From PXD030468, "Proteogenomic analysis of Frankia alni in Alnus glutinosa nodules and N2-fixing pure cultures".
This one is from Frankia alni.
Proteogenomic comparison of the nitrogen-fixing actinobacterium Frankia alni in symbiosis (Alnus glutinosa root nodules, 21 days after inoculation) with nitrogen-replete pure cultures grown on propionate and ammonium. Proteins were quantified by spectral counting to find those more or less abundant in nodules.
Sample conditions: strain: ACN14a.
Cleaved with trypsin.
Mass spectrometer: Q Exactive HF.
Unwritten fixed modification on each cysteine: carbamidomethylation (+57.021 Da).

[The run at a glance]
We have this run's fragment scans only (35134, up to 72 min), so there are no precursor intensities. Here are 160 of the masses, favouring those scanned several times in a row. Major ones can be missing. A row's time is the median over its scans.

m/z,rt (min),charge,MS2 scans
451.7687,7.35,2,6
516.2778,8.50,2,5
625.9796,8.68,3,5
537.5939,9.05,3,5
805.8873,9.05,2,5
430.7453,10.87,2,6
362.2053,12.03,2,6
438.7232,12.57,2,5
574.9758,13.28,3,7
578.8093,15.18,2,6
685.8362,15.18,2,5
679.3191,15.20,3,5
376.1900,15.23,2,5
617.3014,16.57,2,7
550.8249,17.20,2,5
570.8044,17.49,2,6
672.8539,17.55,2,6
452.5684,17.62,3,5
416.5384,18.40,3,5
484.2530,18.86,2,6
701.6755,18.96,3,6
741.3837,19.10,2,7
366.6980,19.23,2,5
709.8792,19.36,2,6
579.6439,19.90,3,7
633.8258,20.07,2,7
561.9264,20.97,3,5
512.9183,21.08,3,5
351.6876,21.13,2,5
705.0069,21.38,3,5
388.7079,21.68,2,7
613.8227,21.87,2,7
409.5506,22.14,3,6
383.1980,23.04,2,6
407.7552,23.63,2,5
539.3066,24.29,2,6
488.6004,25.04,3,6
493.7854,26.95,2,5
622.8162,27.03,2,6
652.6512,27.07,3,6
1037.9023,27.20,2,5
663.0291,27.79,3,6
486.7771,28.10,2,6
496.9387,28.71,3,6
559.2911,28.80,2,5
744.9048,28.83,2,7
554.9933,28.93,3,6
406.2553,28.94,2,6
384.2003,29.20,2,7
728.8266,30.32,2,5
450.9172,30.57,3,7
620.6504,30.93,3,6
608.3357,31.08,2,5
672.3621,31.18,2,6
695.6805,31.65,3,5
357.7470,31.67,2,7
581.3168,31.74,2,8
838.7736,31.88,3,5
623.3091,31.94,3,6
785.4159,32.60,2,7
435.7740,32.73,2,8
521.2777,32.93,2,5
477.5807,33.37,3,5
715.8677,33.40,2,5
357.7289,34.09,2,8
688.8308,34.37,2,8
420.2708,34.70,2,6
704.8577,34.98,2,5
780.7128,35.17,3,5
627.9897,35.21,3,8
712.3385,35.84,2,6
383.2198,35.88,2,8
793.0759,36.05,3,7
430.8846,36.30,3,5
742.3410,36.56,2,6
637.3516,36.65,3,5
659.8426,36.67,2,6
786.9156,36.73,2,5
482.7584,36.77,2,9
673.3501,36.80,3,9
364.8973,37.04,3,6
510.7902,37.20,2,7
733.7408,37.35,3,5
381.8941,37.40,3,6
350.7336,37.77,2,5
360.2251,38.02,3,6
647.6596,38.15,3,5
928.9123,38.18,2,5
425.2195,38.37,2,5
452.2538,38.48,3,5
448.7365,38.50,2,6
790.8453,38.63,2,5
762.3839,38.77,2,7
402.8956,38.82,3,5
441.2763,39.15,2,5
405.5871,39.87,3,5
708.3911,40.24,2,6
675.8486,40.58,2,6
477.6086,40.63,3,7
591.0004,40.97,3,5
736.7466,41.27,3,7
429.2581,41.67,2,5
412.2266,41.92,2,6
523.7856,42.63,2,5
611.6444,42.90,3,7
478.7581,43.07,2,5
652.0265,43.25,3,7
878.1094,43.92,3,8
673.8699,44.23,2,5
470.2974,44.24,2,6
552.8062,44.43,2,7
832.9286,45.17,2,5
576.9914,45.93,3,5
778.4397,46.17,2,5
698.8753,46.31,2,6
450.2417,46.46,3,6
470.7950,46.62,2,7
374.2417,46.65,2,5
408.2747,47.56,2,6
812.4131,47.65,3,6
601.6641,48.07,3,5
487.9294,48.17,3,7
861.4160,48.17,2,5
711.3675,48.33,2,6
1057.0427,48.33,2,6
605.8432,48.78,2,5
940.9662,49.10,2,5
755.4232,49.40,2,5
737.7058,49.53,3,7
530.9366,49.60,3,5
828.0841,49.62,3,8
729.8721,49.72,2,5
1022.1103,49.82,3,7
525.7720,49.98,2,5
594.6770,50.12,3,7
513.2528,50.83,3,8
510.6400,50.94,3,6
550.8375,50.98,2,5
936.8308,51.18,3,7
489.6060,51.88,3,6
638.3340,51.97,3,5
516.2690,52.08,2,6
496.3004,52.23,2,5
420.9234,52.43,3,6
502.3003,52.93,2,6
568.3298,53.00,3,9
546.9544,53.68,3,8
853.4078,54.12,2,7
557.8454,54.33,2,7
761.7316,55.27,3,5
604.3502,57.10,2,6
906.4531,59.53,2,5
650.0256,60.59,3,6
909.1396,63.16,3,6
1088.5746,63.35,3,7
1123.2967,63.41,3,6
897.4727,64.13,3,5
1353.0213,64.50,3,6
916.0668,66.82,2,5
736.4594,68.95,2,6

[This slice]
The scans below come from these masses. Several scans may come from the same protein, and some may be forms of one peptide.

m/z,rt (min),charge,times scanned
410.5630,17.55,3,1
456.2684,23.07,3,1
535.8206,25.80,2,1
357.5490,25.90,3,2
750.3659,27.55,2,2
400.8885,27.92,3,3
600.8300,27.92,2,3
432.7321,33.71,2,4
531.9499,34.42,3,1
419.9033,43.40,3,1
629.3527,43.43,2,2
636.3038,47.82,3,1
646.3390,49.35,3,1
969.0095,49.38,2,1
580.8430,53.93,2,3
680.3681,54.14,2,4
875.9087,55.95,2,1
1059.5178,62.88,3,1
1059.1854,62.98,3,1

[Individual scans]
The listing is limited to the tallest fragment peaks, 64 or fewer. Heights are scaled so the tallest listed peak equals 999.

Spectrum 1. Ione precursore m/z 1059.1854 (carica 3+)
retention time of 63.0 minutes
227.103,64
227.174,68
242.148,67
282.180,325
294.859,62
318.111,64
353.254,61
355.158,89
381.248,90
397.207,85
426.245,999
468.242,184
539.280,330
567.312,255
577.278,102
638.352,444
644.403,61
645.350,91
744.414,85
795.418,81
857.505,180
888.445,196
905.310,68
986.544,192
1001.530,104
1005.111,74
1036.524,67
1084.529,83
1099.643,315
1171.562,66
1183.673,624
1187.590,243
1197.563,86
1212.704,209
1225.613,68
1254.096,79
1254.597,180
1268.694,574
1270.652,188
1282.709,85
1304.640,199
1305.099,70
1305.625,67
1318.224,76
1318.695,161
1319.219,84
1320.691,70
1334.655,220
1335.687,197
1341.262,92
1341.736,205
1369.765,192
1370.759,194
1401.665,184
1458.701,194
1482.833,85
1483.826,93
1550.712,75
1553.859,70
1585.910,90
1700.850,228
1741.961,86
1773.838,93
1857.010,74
Possible peptides: {"QSADGRENLLSVMGPGDLFGELSLFDPGPR as its M+1 isotope": "strong"}
Protein: CRP-like cAMP-activated global transcriptional regulator (FRAAL6556, Q0RBK5)
Peak labels: {"426.245": "y(4)", "888.445": "y(8)", "1001.530": "y(9)", "1187.590": "y(11)", "1334.655": "y(12)", "1773.838": "y(17)", "1084.529": "b(10)", "1171.562": "b(11)", "1270.652": "b(12)", "1401.665": "b(13)", "1458.701": "b(14)", "577.278": "b(11)-H2O++"}

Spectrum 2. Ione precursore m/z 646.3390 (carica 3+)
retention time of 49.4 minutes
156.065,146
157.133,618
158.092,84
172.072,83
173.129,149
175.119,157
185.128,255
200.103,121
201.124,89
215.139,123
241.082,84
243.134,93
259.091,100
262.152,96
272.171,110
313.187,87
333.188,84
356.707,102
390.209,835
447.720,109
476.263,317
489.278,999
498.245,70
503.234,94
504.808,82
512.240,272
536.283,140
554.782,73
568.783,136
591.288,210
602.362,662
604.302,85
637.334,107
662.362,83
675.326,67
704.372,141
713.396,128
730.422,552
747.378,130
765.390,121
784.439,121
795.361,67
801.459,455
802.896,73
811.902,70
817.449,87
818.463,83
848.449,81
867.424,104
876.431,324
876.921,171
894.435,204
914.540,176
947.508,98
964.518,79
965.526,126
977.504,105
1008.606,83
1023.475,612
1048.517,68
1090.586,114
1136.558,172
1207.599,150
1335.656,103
Possible peptides: {"VEHGLTQEELAQLVGASR": "very strong"}
Protein: CRP-like cAMP-activated global transcriptional regulator (FRAAL6556, Q0RBK5)
Peak labels: {"175.119": "y(1)", "262.152": "y(2)", "333.188": "y(3)", "390.209": "y(4)", "489.278": "y(5)", "602.362": "y(6)", "730.422": "y(7)", "801.459": "y(8)", "914.540": "y(9)", "536.283": "b(5)", "637.334": "b(6)", "765.390": "b(7)", "894.435": "b(8)", "447.720": "b(8)++", "1023.475": "b(9)", "512.240": "b(9)++", "1136.558": "b(10)", "568.783": "b(10)++", "1207.599": "b(11)", "604.302": "b(11)++", "1335.656": "b(12)", "158.092": "y(1)-NH3", "713.396": "y(7)-NH3", "356.707": "y(7)-H2O++", "784.439": "y(8)-NH3", "747.378": "b(7)-H2O", "503.234": "b(9)-H2O++", "201.124": "a(2)", "157.133": "int. LA-CO", "185.128": "int. LA", "200.103": "int. AQ", "215.139": "int. LT", "241.082": "int. EE-H2O", "243.134": "int. EL", "259.091": "int. EE", "313.187": "int. LAQ"}

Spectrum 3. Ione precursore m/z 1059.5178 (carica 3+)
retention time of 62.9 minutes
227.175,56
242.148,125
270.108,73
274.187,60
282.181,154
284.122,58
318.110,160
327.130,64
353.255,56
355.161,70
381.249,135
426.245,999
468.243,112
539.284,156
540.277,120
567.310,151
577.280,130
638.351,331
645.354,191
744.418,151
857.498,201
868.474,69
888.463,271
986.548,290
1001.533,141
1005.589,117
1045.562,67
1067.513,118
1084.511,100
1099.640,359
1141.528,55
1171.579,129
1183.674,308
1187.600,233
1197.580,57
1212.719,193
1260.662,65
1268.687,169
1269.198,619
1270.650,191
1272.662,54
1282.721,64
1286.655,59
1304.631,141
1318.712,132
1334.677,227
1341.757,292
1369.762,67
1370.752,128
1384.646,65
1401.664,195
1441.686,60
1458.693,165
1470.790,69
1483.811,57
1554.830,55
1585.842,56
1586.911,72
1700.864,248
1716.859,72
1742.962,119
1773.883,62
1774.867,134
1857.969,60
Possible peptides: {"QSADGRENLLSVMGPGDLFGELSLFDPGPR as its M+2 isotope": "strong"}
Protein: CRP-like cAMP-activated global transcriptional regulator (FRAAL6556, Q0RBK5)
Peak labels: {"426.245": "y(4)", "888.463": "y(8)", "1001.533": "y(9)", "1187.600": "y(11)", "1334.677": "y(12)", "1716.859": "y(16)", "1773.883": "y(17)", "1171.579": "b(11)", "1270.650": "b(12)", "1401.664": "b(13)", "1458.693": "b(14)", "270.108": "b(3)-NH3", "1067.513": "b(10)-NH3", "577.280": "b(11)-H2O++", "1384.646": "b(13)-NH3", "1441.686": "b(14)-NH3", "327.130": "int. GPGD"}

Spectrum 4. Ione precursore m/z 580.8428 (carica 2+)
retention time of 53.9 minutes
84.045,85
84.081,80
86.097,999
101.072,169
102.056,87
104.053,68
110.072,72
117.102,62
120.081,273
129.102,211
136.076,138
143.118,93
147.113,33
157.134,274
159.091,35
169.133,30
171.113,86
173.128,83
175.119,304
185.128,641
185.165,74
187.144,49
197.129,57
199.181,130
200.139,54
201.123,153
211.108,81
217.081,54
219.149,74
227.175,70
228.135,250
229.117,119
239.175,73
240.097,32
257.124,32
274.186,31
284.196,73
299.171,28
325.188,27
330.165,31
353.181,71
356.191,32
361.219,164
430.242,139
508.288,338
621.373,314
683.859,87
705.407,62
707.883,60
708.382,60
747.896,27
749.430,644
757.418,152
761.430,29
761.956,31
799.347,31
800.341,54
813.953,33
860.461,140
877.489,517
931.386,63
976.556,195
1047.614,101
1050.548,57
Possible peptides: {"LAVQQIFSVR": "very strong"}
Protein: Large ribosomal subunit protein uL23 (rplW, Q0RRR9)
Peak labels: {"175.119": "y(1)", "274.186": "y(2)", "361.219": "y(3)", "508.288": "y(4)", "621.373": "y(5)", "749.430": "y(6)", "877.489": "y(7)", "976.556": "y(8)", "185.128": "b(2)", "284.196": "b(3)", "860.461": "y(7)-NH3", "430.242": "y(7)-H2O++", "157.134": "a(2)", "143.118": "int. AV-CO", "171.113": "int. AV", "200.139": "int. VQ-CO", "228.135": "int. VQ", "257.124": "int. QQ", "299.171": "int. AVQ", "356.191": "int. VQQ", "84.045": "imm. Q-NH3", "86.097": "imm. L/I", "101.072": "imm. Q", "120.081": "imm. F"}

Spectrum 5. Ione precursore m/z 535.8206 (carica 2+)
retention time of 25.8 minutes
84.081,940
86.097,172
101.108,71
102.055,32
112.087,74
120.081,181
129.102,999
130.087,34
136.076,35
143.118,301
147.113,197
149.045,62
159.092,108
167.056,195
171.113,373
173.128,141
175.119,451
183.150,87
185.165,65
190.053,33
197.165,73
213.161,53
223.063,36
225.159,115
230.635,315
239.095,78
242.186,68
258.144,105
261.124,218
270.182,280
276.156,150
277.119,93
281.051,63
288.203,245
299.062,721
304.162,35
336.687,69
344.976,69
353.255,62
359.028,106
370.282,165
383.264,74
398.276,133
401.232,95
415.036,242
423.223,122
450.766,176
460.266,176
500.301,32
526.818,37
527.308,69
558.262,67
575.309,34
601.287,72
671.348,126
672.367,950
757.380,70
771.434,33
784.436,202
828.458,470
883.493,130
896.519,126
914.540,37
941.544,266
Possible peptides: {"AVVLLDRER": "very strong"}
Protein: CRP-like cAMP-activated global transcriptional regulator (FRAAL6556, Q0RBK5)
Peak labels: {"175.119": "y(1)", "304.162": "y(2)", "460.266": "y(3)", "401.232": "y(6)++", "450.766": "y(7)++", "500.301": "y(8)++", "171.113": "b(2)", "270.182": "b(3)", "383.264": "b(4)", "896.519": "b(8)", "558.262": "y(4)-NH3", "671.348": "y(5)-NH3", "784.436": "y(6)-NH3", "883.493": "y(7)-NH3", "143.118": "a(2)", "242.186": "a(3)", "526.818": "p-H2O++", "527.308": "p-NH3++", "86.097": "imm. L/I", "102.055": "imm. E", "112.087": "imm. R-NH3"}
Probable second peptide in the scan: KLGVPSAEIR, 2+, precursor 535.32. Ions: y(2) 288.203, b(4) 398.276, y(6) 672.367, y(7) 771.434, y(8) 828.458, y(9) 941.544

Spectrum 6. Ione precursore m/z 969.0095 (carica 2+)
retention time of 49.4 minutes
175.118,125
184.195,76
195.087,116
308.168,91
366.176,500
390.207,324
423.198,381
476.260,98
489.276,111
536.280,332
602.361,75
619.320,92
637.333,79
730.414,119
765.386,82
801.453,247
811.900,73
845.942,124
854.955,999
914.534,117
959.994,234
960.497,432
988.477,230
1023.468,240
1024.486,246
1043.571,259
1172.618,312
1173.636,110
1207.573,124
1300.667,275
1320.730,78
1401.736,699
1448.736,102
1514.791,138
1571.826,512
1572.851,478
The same neutral mass as scan 2, in a different charge state and at about the same time. Shared peaks include that scan's b(11), y(1), y(4), y(5), y(6), y(7), y(8) and y(9).
Possible peptides: {"VEHGLTQEELAQLVGASR": "very strong"}
Protein: CRP-like cAMP-activated global transcriptional regulator (FRAAL6556, Q0RBK5)
Peak labels: {"175.118": "y(1)", "390.207": "y(4)", "489.276": "y(5)", "602.361": "y(6)", "730.414": "y(7)", "801.453": "y(8)", "914.534": "y(9)", "1043.571": "y(10)", "1172.618": "y(11)", "1300.667": "y(12)", "1401.736": "y(13)", "1514.791": "y(14)", "1571.826": "y(15)", "854.955": "y(16)++", "366.176": "b(3)", "423.198": "b(4)", "536.280": "b(5)", "637.333": "b(6)", "765.386": "b(7)", "1023.468": "b(9)", "1207.573": "b(11)", "1448.736": "b(13)", "845.942": "y(16)-H2O++", "619.320": "b(6)-H2O", "959.994": "p-H2O++", "960.497": "p-NH3++", "195.087": "int. HG", "308.168": "int. HGL"}

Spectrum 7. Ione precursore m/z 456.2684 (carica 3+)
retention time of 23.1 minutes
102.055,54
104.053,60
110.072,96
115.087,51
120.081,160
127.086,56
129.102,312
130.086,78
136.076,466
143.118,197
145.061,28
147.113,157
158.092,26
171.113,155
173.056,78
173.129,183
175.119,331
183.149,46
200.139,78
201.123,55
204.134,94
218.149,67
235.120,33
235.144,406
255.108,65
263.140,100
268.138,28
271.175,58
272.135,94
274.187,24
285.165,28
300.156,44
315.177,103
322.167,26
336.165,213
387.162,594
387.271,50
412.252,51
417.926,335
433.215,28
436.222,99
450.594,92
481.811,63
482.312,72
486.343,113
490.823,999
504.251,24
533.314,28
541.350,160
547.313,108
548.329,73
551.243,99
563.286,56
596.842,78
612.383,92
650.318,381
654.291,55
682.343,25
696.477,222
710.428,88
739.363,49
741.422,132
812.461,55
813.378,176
Possible peptides: {"DRDQRPIVIVR": "very strong"}
Protein: Uncharacterized protein (FRAAL4215, Q0RI15)
Peak labels: {"175.119": "y(1)", "274.187": "y(2)", "387.271": "y(3)", "486.343": "y(4)", "696.477": "y(6)", "490.823": "y(8)++", "417.926": "y(10)+++", "272.135": "b(2)", "387.162": "b(3)", "336.165": "b(5)++", "547.313": "b(9)++", "596.842": "b(10)++", "158.092": "y(1)-NH3", "482.312": "y(8)-NH3++", "255.108": "b(2)-NH3", "654.291": "b(5)-NH3", "450.594": "p-NH3+++"}

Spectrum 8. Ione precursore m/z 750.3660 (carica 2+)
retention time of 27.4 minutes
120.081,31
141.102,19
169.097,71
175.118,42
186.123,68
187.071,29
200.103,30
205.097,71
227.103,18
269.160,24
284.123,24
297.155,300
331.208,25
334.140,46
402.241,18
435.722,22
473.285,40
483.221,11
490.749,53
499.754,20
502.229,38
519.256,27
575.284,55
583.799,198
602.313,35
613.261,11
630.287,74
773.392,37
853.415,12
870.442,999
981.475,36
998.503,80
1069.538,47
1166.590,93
Possible peptides: {"FGEPAQPGNEAAGVR": "very strong"}
Protein: CRP-like cAMP-activated global transcriptional regulator (FRAAL6556, Q0RBK5)
Peak labels: {"175.118": "y(1)", "331.208": "y(3)", "402.241": "y(4)", "473.285": "y(5)", "773.392": "y(8)", "870.442": "y(9)", "435.722": "y(9)++", "998.503": "y(10)", "499.754": "y(10)++", "1069.538": "y(11)", "1166.590": "y(12)", "583.799": "y(12)++", "205.097": "b(2)", "334.140": "b(3)", "502.229": "b(5)", "630.287": "b(6)", "853.415": "y(9)-NH3", "981.475": "y(10)-NH3", "490.749": "y(10)-H2O++", "575.284": "y(12)-NH3++", "613.261": "b(6)-NH3", "141.102": "int. PA-CO", "169.097": "int. PA", "187.071": "int. GE", "200.103": "int. AQ", "227.103": "int. EP", "284.123": "int. GEP", "297.155": "int. PAQ", "120.081": "imm. F"}

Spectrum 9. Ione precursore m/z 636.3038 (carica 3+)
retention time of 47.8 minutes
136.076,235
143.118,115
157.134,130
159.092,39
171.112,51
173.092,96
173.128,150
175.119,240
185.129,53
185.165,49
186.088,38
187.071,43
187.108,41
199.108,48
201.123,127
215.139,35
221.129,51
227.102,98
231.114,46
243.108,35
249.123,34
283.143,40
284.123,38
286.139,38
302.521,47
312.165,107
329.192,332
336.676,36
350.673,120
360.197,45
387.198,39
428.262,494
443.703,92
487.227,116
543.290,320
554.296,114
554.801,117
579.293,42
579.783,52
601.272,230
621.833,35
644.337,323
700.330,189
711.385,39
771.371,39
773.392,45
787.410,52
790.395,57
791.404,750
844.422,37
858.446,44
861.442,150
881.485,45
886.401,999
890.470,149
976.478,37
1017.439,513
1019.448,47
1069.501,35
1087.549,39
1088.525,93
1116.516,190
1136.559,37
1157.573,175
Possible peptides: {"RTNDNVADMVFTDVPGR": "strong"}
Protein: CRP-like cAMP-activated global transcriptional regulator (FRAAL6556, Q0RBK5)
Peak labels: {"175.119": "y(1)", "329.192": "y(3)", "428.262": "y(4)", "543.290": "y(5)", "644.337": "y(6)", "791.404": "y(7)", "890.470": "y(8)", "487.227": "b(4)", "601.272": "b(5)", "700.330": "b(6)", "350.673": "b(6)++", "771.371": "b(7)", "886.401": "b(8)", "443.703": "b(8)++", "1017.439": "b(9)", "1116.516": "b(10)", "312.165": "y(3)-NH3", "773.392": "y(7)-H2O", "387.198": "y(7)-H2O++", "143.118": "int. VA-CO", "171.112": "int. VA", "187.071": "int. AD", "221.129": "int. FT-CO", "231.114": "int. MV", "249.123": "int. FT", "286.139": "int. VAD"}

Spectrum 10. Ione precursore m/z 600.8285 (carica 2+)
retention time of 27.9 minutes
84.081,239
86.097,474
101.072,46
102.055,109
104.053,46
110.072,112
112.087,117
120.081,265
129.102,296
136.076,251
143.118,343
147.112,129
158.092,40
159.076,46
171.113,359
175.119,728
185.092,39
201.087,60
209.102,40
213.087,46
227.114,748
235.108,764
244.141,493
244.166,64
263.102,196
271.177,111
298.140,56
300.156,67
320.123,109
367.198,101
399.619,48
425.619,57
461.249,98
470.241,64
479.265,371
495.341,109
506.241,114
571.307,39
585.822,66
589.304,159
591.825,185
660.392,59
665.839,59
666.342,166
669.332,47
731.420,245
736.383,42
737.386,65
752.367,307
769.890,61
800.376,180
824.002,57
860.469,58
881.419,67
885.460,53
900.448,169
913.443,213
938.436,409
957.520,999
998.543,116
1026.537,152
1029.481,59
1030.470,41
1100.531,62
Possible peptides: {"SRPEAGAMLLR": "very strong"}
Protein: CRP-like cAMP-activated global transcriptional regulator (FRAAL6556, Q0RBK5)
Peak labels: {"175.119": "y(1)", "660.392": "y(6)", "731.420": "y(7)", "860.469": "y(8)", "957.520": "y(9)", "479.265": "y(9)++", "244.141": "b(2)", "470.241": "b(4)", "669.332": "b(7)", "800.376": "b(8)", "913.443": "b(9)", "1026.537": "b(10)", "158.092": "y(1)-NH3", "271.177": "y(2)-NH3", "227.114": "b(2)-NH3", "885.460": "a(9)", "998.543": "a(10)", "591.825": "p-H2O++", "201.087": "int. EA", "298.140": "int. PEA", "86.097": "imm. L/I", "102.055": "imm. E", "104.053": "imm. M", "112.087": "imm. R-NH3"}

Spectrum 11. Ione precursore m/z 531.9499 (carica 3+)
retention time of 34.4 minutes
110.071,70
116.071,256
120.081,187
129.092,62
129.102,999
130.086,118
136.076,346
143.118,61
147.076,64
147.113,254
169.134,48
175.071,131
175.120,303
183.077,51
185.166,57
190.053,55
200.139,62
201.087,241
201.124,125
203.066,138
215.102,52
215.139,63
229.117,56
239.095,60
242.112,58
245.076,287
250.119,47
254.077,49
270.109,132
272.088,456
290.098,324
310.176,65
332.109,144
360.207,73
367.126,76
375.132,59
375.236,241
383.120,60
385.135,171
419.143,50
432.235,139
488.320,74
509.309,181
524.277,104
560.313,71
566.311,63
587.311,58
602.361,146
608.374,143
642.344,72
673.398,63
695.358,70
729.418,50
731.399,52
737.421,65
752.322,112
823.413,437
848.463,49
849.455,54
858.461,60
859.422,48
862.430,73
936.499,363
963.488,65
Possible peptides: no confident match

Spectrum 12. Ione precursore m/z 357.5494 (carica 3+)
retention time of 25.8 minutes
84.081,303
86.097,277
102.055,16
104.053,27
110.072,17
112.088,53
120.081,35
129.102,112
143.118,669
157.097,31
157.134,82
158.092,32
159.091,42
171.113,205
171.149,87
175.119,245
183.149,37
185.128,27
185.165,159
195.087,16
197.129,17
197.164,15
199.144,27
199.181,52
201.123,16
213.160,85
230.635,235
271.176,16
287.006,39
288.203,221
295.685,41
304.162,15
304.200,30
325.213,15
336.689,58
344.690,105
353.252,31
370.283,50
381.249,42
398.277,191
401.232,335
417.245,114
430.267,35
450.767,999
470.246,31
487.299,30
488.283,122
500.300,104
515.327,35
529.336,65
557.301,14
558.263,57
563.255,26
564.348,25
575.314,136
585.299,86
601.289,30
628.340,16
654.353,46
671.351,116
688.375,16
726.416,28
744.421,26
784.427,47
The same neutral mass as scan 5, at another charge and at about the same time. Shared peaks include scan 5's b(2), y(1), y(2), y(6)++, y(7)++ and y(8)++.
Possible peptides: {"AVVLLDRER": "very strong"}
Protein: CRP-like cAMP-activated global transcriptional regulator (FRAAL6556, Q0RBK5)
Peak labels: {"175.119": "y(1)", "304.162": "y(2)", "230.635": "y(3)++", "688.375": "y(5)", "344.690": "y(5)++", "401.232": "y(6)++", "450.767": "y(7)++", "500.300": "y(8)++", "171.113": "b(2)", "158.092": "y(1)-NH3", "558.263": "y(4)-NH3", "671.351": "y(5)-NH3", "784.427": "y(6)-NH3", "143.118": "a(2)", "171.149": "int. VV-CO", "185.165": "int. VL-CO", "199.144": "int. VV", "213.160": "int. VL", "86.097": "imm. L/I", "102.055": "imm. E", "112.088": "imm. R-NH3"}
Probable second peptide in the scan: KLGVPSAEIR, 3+, precursor 357.22. Ions: y(2) 288.203, b(4) 398.277, y(3) 417.245, y(4) 488.283, y(5) 575.314

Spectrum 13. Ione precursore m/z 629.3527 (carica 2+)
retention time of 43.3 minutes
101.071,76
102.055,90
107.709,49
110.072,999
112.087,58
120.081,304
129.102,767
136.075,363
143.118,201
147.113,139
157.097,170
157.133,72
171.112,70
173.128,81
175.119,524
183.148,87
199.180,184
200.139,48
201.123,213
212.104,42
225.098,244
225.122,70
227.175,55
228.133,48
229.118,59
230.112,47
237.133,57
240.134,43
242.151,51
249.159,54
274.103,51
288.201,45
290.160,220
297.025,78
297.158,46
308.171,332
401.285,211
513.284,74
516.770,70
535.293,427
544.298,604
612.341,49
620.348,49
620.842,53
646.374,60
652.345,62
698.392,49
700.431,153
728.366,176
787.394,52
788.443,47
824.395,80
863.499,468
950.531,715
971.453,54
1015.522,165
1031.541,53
Possible peptides: {"AVHSYALDLLR": "very strong"}
Protein: Serine--tRNA ligase (serS, Q0RNT4)
Peak labels: {"175.119": "y(1)", "288.201": "y(2)", "401.285": "y(3)", "700.431": "y(6)", "863.499": "y(7)", "950.531": "y(8)", "544.298": "y(9)++", "171.112": "b(2)", "308.171": "b(3)", "535.293": "y(9)-H2O++", "290.160": "b(3)-H2O", "143.118": "a(2)", "620.348": "p-H2O++", "620.842": "p-NH3++", "199.180": "int. LL-CO", "201.123": "int. LD-CO", "225.098": "int. HS", "227.175": "int. LL", "229.118": "int. LD", "237.133": "int. VH", "110.072": "imm. H", "112.087": "imm. R-NH3", "136.075": "imm. Y"}

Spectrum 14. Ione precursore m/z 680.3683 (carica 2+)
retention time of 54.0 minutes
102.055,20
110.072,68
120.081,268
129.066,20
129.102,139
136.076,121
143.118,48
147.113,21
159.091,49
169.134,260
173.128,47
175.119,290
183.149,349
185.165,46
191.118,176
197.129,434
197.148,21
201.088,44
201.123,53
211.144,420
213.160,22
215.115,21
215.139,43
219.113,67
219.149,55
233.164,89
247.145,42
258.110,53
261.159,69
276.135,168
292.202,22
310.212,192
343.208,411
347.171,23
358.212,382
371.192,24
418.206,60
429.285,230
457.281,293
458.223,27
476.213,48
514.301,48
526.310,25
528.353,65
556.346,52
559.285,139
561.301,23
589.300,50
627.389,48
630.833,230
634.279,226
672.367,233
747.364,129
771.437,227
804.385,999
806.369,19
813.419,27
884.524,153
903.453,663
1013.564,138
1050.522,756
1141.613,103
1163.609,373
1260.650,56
Possible peptides: {"VPLFVGLSEQDR": "very strong"}
Protein: CRP-like cAMP-activated global transcriptional regulator (FRAAL6556, Q0RBK5)
Peak labels: {"175.119": "y(1)", "418.206": "y(3)", "634.279": "y(5)", "747.364": "y(6)", "804.385": "y(7)", "903.453": "y(8)", "1050.522": "y(9)", "1163.609": "y(10)", "1260.650": "y(11)", "630.833": "y(11)++", "197.129": "b(2)", "310.212": "b(3)", "457.281": "b(4)", "556.346": "b(5)", "292.202": "b(3)-H2O", "169.134": "a(2)", "429.285": "a(4)", "528.353": "a(5)", "173.128": "int. LS-CO", "183.149": "int. PL-CO", "201.123": "int. LS", "211.144": "int. PL", "219.149": "int. FV-CO", "233.164": "int. LF-CO", "247.145": "int. FV", "258.110": "int. EQ", "261.159": "int. LF", "358.212": "int. PLF", "458.223": "int. LSEQ", "514.301": "int. PLFVG", "627.389": "int. PLFVGL", "102.055": "imm. E", "120.081": "imm. F"}

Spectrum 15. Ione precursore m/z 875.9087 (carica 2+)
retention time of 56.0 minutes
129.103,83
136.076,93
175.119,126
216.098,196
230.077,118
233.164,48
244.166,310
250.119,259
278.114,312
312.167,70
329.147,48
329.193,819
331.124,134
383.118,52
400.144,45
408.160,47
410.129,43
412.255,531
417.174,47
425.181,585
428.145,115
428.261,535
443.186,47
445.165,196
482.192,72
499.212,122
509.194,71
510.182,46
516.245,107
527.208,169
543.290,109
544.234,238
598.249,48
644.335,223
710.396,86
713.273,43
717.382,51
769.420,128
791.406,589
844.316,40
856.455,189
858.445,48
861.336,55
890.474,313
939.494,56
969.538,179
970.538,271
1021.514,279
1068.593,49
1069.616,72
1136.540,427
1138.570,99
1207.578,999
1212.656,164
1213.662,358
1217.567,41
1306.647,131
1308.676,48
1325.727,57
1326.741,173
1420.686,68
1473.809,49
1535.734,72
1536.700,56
Against scan 9, the neutral mass is about 156.09 Da lighter. Recurring here: that scan's y(1), y(3), y(4), y(5), y(6), y(7) and y(8). Moved by the same mass: that scan's b(6) to 544.234 (b(5) here), b(9) to 861.336 (b(8) here).
Possible peptides: {"TNDNVADMVFTDVPGR": "very strong"}
Protein: CRP-like cAMP-activated global transcriptional regulator (FRAAL6556, Q0RBK5)
Peak labels: {"175.119": "y(1)", "329.193": "y(3)", "428.261": "y(4)", "543.290": "y(5)", "644.335": "y(6)", "791.406": "y(7)", "890.474": "y(8)", "1021.514": "y(9)", "1136.540": "y(10)", "1207.578": "y(11)", "1306.647": "y(12)", "1420.686": "y(13)", "216.098": "b(2)", "331.124": "b(3)", "445.165": "b(4)", "544.234": "b(5)", "861.336": "b(8)", "312.167": "y(3)-NH3", "428.145": "b(4)-NH3", "527.208": "b(5)-NH3", "598.249": "b(6)-NH3", "713.273": "b(7)-NH3", "844.316": "b(8)-NH3", "417.174": "a(4)", "230.077": "int. ND", "329.147": "int. DNV", "443.186": "int. NDNV"}

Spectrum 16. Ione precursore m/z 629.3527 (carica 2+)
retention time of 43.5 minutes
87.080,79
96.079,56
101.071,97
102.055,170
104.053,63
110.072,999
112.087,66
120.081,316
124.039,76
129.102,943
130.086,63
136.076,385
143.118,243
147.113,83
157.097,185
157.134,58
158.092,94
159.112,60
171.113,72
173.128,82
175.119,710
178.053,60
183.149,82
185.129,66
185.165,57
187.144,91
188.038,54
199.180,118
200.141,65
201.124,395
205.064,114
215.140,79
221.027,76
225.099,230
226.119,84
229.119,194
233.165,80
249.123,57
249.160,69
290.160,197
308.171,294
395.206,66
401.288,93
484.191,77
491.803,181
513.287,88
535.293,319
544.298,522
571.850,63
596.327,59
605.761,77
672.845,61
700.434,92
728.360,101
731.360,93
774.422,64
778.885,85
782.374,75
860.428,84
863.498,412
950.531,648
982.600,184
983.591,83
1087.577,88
The same precursor as scan 13 and at about the same time. Recurring here: that scan's b(2), b(3), y(1), y(3), y(6), y(7), y(8) and y(9)++.
Possible peptides: {"AVHSYALDLLR": "very strong"}
Protein: Serine--tRNA ligase (serS, Q0RNT4)
Peak labels: {"175.119": "y(1)", "401.288": "y(3)", "700.434": "y(6)", "863.498": "y(7)", "950.531": "y(8)", "544.298": "y(9)++", "171.113": "b(2)", "308.171": "b(3)", "395.206": "b(4)", "158.092": "y(1)-NH3", "535.293": "y(9)-H2O++", "290.160": "b(3)-H2O", "143.118": "a(2)", "157.134": "int. AL-CO", "185.129": "int. AL", "201.124": "int. LD-CO", "225.099": "int. HS", "229.119": "int. LD", "110.072": "imm. H", "112.087": "imm. R-NH3", "136.076": "imm. Y"}

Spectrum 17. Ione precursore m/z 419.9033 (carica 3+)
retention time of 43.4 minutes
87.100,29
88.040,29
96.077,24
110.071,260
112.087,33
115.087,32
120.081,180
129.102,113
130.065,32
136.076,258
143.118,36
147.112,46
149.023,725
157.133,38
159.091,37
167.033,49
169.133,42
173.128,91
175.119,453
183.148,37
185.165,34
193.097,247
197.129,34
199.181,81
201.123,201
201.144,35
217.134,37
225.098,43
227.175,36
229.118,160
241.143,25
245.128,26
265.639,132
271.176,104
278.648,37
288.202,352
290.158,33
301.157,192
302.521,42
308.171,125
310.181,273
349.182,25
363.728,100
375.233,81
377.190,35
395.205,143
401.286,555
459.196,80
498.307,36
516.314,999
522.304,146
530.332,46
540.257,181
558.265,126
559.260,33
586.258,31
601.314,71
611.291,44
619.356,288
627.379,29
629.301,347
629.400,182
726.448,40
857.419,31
The same neutral mass as scan 13, at another charge and at about the same time. Recurring here: scan 13's b(3), y(1), y(2) and y(3).
Possible peptides: {"AVHSYALDLLR": "very strong"}
Protein: Serine--tRNA ligase (serS, Q0RNT4)
Peak labels: {"175.119": "y(1)", "288.202": "y(2)", "401.286": "y(3)", "201.144": "y(3)++", "516.314": "y(4)", "629.400": "y(5)", "308.171": "b(3)", "395.205": "b(4)", "558.265": "b(5)", "629.301": "b(6)", "857.419": "b(8)", "271.176": "y(2)-NH3", "498.307": "y(4)-H2O", "290.158": "b(3)-H2O", "377.190": "b(4)-H2O", "540.257": "b(5)-H2O", "611.291": "b(6)-H2O", "143.118": "a(2)", "199.181": "int. LL-CO", "201.123": "int. LD-CO", "225.098": "int. HS", "227.175": "int. LL", "229.118": "int. LD", "459.196": "int. HSYA", "88.040": "imm. D", "110.071": "imm. H", "112.087": "imm. R-NH3", "136.076": "imm. Y"}

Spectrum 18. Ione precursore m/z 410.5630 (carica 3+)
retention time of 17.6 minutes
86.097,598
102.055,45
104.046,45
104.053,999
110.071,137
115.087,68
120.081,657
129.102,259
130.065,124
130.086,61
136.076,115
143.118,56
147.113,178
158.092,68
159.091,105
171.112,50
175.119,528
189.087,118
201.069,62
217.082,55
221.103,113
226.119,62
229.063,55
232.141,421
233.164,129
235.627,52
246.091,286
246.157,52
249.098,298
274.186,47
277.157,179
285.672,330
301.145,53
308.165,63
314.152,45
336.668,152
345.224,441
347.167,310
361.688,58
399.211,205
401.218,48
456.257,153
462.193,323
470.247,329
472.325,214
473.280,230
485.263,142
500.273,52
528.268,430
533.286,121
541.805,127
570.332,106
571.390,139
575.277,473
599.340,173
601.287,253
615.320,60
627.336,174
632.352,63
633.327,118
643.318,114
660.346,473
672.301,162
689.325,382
Possible peptides: {"FIRENPQAVR": "very strong"}
Protein: Serine--tRNA ligase (serS, Q0RNT4)
Peak labels: {"175.119": "y(1)", "274.186": "y(2)", "345.224": "y(3)", "473.280": "y(4)", "570.332": "y(5)", "285.672": "y(5)++", "485.263": "y(8)++", "541.805": "y(9)++", "660.346": "b(5)", "158.092": "y(1)-NH3", "456.257": "y(4)-NH3", "277.157": "y(5)-NH3++", "533.286": "y(9)-NH3++", "643.318": "b(5)-NH3", "233.164": "a(2)", "632.352": "a(5)", "86.097": "imm. L/I", "102.055": "imm. E", "120.081": "imm. F"}

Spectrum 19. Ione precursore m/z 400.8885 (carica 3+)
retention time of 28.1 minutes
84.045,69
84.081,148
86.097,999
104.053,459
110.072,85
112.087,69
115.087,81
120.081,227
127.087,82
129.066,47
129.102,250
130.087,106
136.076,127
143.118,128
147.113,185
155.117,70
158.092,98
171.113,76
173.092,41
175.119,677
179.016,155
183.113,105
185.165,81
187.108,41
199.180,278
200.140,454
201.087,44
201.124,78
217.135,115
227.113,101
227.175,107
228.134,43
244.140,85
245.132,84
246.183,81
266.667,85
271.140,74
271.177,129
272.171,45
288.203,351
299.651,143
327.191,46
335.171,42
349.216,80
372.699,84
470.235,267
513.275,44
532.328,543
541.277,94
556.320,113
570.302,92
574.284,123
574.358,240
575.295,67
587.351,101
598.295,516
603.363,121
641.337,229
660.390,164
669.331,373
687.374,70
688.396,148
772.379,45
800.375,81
Same neutral mass as scan 10, in a different charge state and at about the same time. Shared peaks include that scan's b(2), b(4), b(7), b(8), y(1) and y(6).
Possible peptides: {"SRPEAGAMLLR": "very strong"}
Protein: CRP-like cAMP-activated global transcriptional regulator (FRAAL6556, Q0RBK5)
Peak labels: {"175.119": "y(1)", "288.203": "y(2)", "532.328": "y(4)", "266.667": "y(4)++", "603.363": "y(5)", "660.390": "y(6)", "244.140": "b(2)", "470.235": "b(4)", "541.277": "b(5)", "271.140": "b(5)++", "598.295": "b(6)", "299.651": "b(6)++", "669.331": "b(7)", "335.171": "b(7)++", "800.375": "b(8)", "158.092": "y(1)-NH3", "271.177": "y(2)-NH3", "227.113": "b(2)-NH3", "513.275": "a(5)", "570.302": "a(6)", "641.337": "a(7)", "772.379": "a(8)", "129.066": "int. AG", "173.092": "int. EA-CO", "199.180": "int. LL-CO", "201.087": "int. EA", "217.135": "int. ML-CO", "227.175": "int. LL", "245.132": "int. ML", "84.045": "imm. E-H2O", "86.097": "imm. L/I", "104.053": "imm. M", "112.087": "imm. R-NH3"}

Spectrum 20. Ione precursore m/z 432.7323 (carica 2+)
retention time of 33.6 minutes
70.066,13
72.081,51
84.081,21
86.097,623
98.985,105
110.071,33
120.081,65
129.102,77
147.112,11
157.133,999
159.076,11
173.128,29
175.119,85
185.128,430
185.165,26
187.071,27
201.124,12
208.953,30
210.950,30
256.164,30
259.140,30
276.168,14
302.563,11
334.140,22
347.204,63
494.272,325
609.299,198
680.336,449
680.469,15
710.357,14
Possible peptides: {"ALADFATR": "very strong"}
Protein: CRP-like cAMP-activated global transcriptional regulator (FRAAL6556, Q0RBK5)
Peak labels: {"175.119": "y(1)", "276.168": "y(2)", "347.204": "y(3)", "494.272": "y(4)", "609.299": "y(5)", "680.336": "y(6)", "185.128": "b(2)", "256.164": "b(3)", "259.140": "y(2)-NH3", "157.133": "a(2)", "159.076": "int. AD-CO", "187.071": "int. AD", "334.140": "int. ADF", "86.097": "imm. L/I", "120.081": "imm. F"}

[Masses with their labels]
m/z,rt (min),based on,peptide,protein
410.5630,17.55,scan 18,FIRENPQAVR,serS
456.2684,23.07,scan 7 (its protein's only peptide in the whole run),DRDQRPIVIVR,Uncharacterized protein (Q0RI15) (rests on one peptide)
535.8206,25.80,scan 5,AVVLLDRER,CRP-like cAMP-activated global transcriptional regulator (Q0RBK5)
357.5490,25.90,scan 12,AVVLLDRER,CRP-like cAMP-activated global transcriptional regulator (Q0RBK5)
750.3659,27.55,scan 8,FGEPAQPGNEAAGVR,CRP-like cAMP-activated global transcriptional regulator (Q0RBK5)
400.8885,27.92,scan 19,SRPEAGAMLLR,CRP-like cAMP-activated global transcriptional regulator (Q0RBK5)
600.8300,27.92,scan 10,SRPEAGAMLLR,CRP-like cAMP-activated global transcriptional regulator (Q0RBK5)
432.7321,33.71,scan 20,ALADFATR,CRP-like cAMP-activated global transcriptional regulator (Q0RBK5)
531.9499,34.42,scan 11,unassigned,-
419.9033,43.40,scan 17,AVHSYALDLLR,serS
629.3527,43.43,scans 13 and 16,AVHSYALDLLR,serS
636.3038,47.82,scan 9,RTNDNVADMVFTDVPGR,CRP-like cAMP-activated global transcriptional regulator (Q0RBK5)
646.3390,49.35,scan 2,VEHGLTQEELAQLVGASR,CRP-like cAMP-activated global transcriptional regulator (Q0RBK5)
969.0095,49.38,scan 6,VEHGLTQEELAQLVGASR,CRP-like cAMP-activated global transcriptional regulator (Q0RBK5)
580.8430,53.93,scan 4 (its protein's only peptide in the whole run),LAVQQIFSVR,rplW (rests on one peptide)
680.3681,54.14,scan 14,VPLFVGLSEQDR,CRP-like cAMP-activated global transcriptional regulator (Q0RBK5)
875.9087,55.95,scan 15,TNDNVADMVFTDVPGR,CRP-like cAMP-activated global transcriptional regulator (Q0RBK5)
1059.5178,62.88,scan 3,QSADGRENLLSVMGPGDLFGELSLFDPGPR as its M+2 isotope,CRP-like cAMP-activated global transcriptional regulator (Q0RBK5)
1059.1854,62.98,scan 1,QSADGRENLLSVMGPGDLFGELSLFDPGPR as its M+1 isotope,CRP-like cAMP-activated global transcriptional regulator (Q0RBK5)

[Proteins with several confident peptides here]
- Scans 1, 2, 3, 5, 6, 8, 9, 10, 12, 14, 15, 19 and 20: 9 peptides of CRP-like cAMP-activated global transcriptional regulator (FRAAL6556, Q0RBK5). These scans cover residues 31-42, 83-112, 138-148, 156-172, 184-216, 222-229 and 238-246 of its 252 residues.
- Scans 13, 16, 17 and 18: 2 peptides of Serine--tRNA ligase (serS, Q0RNT4). These scans cover residues 18-27 and 185-195 of its 432 residues.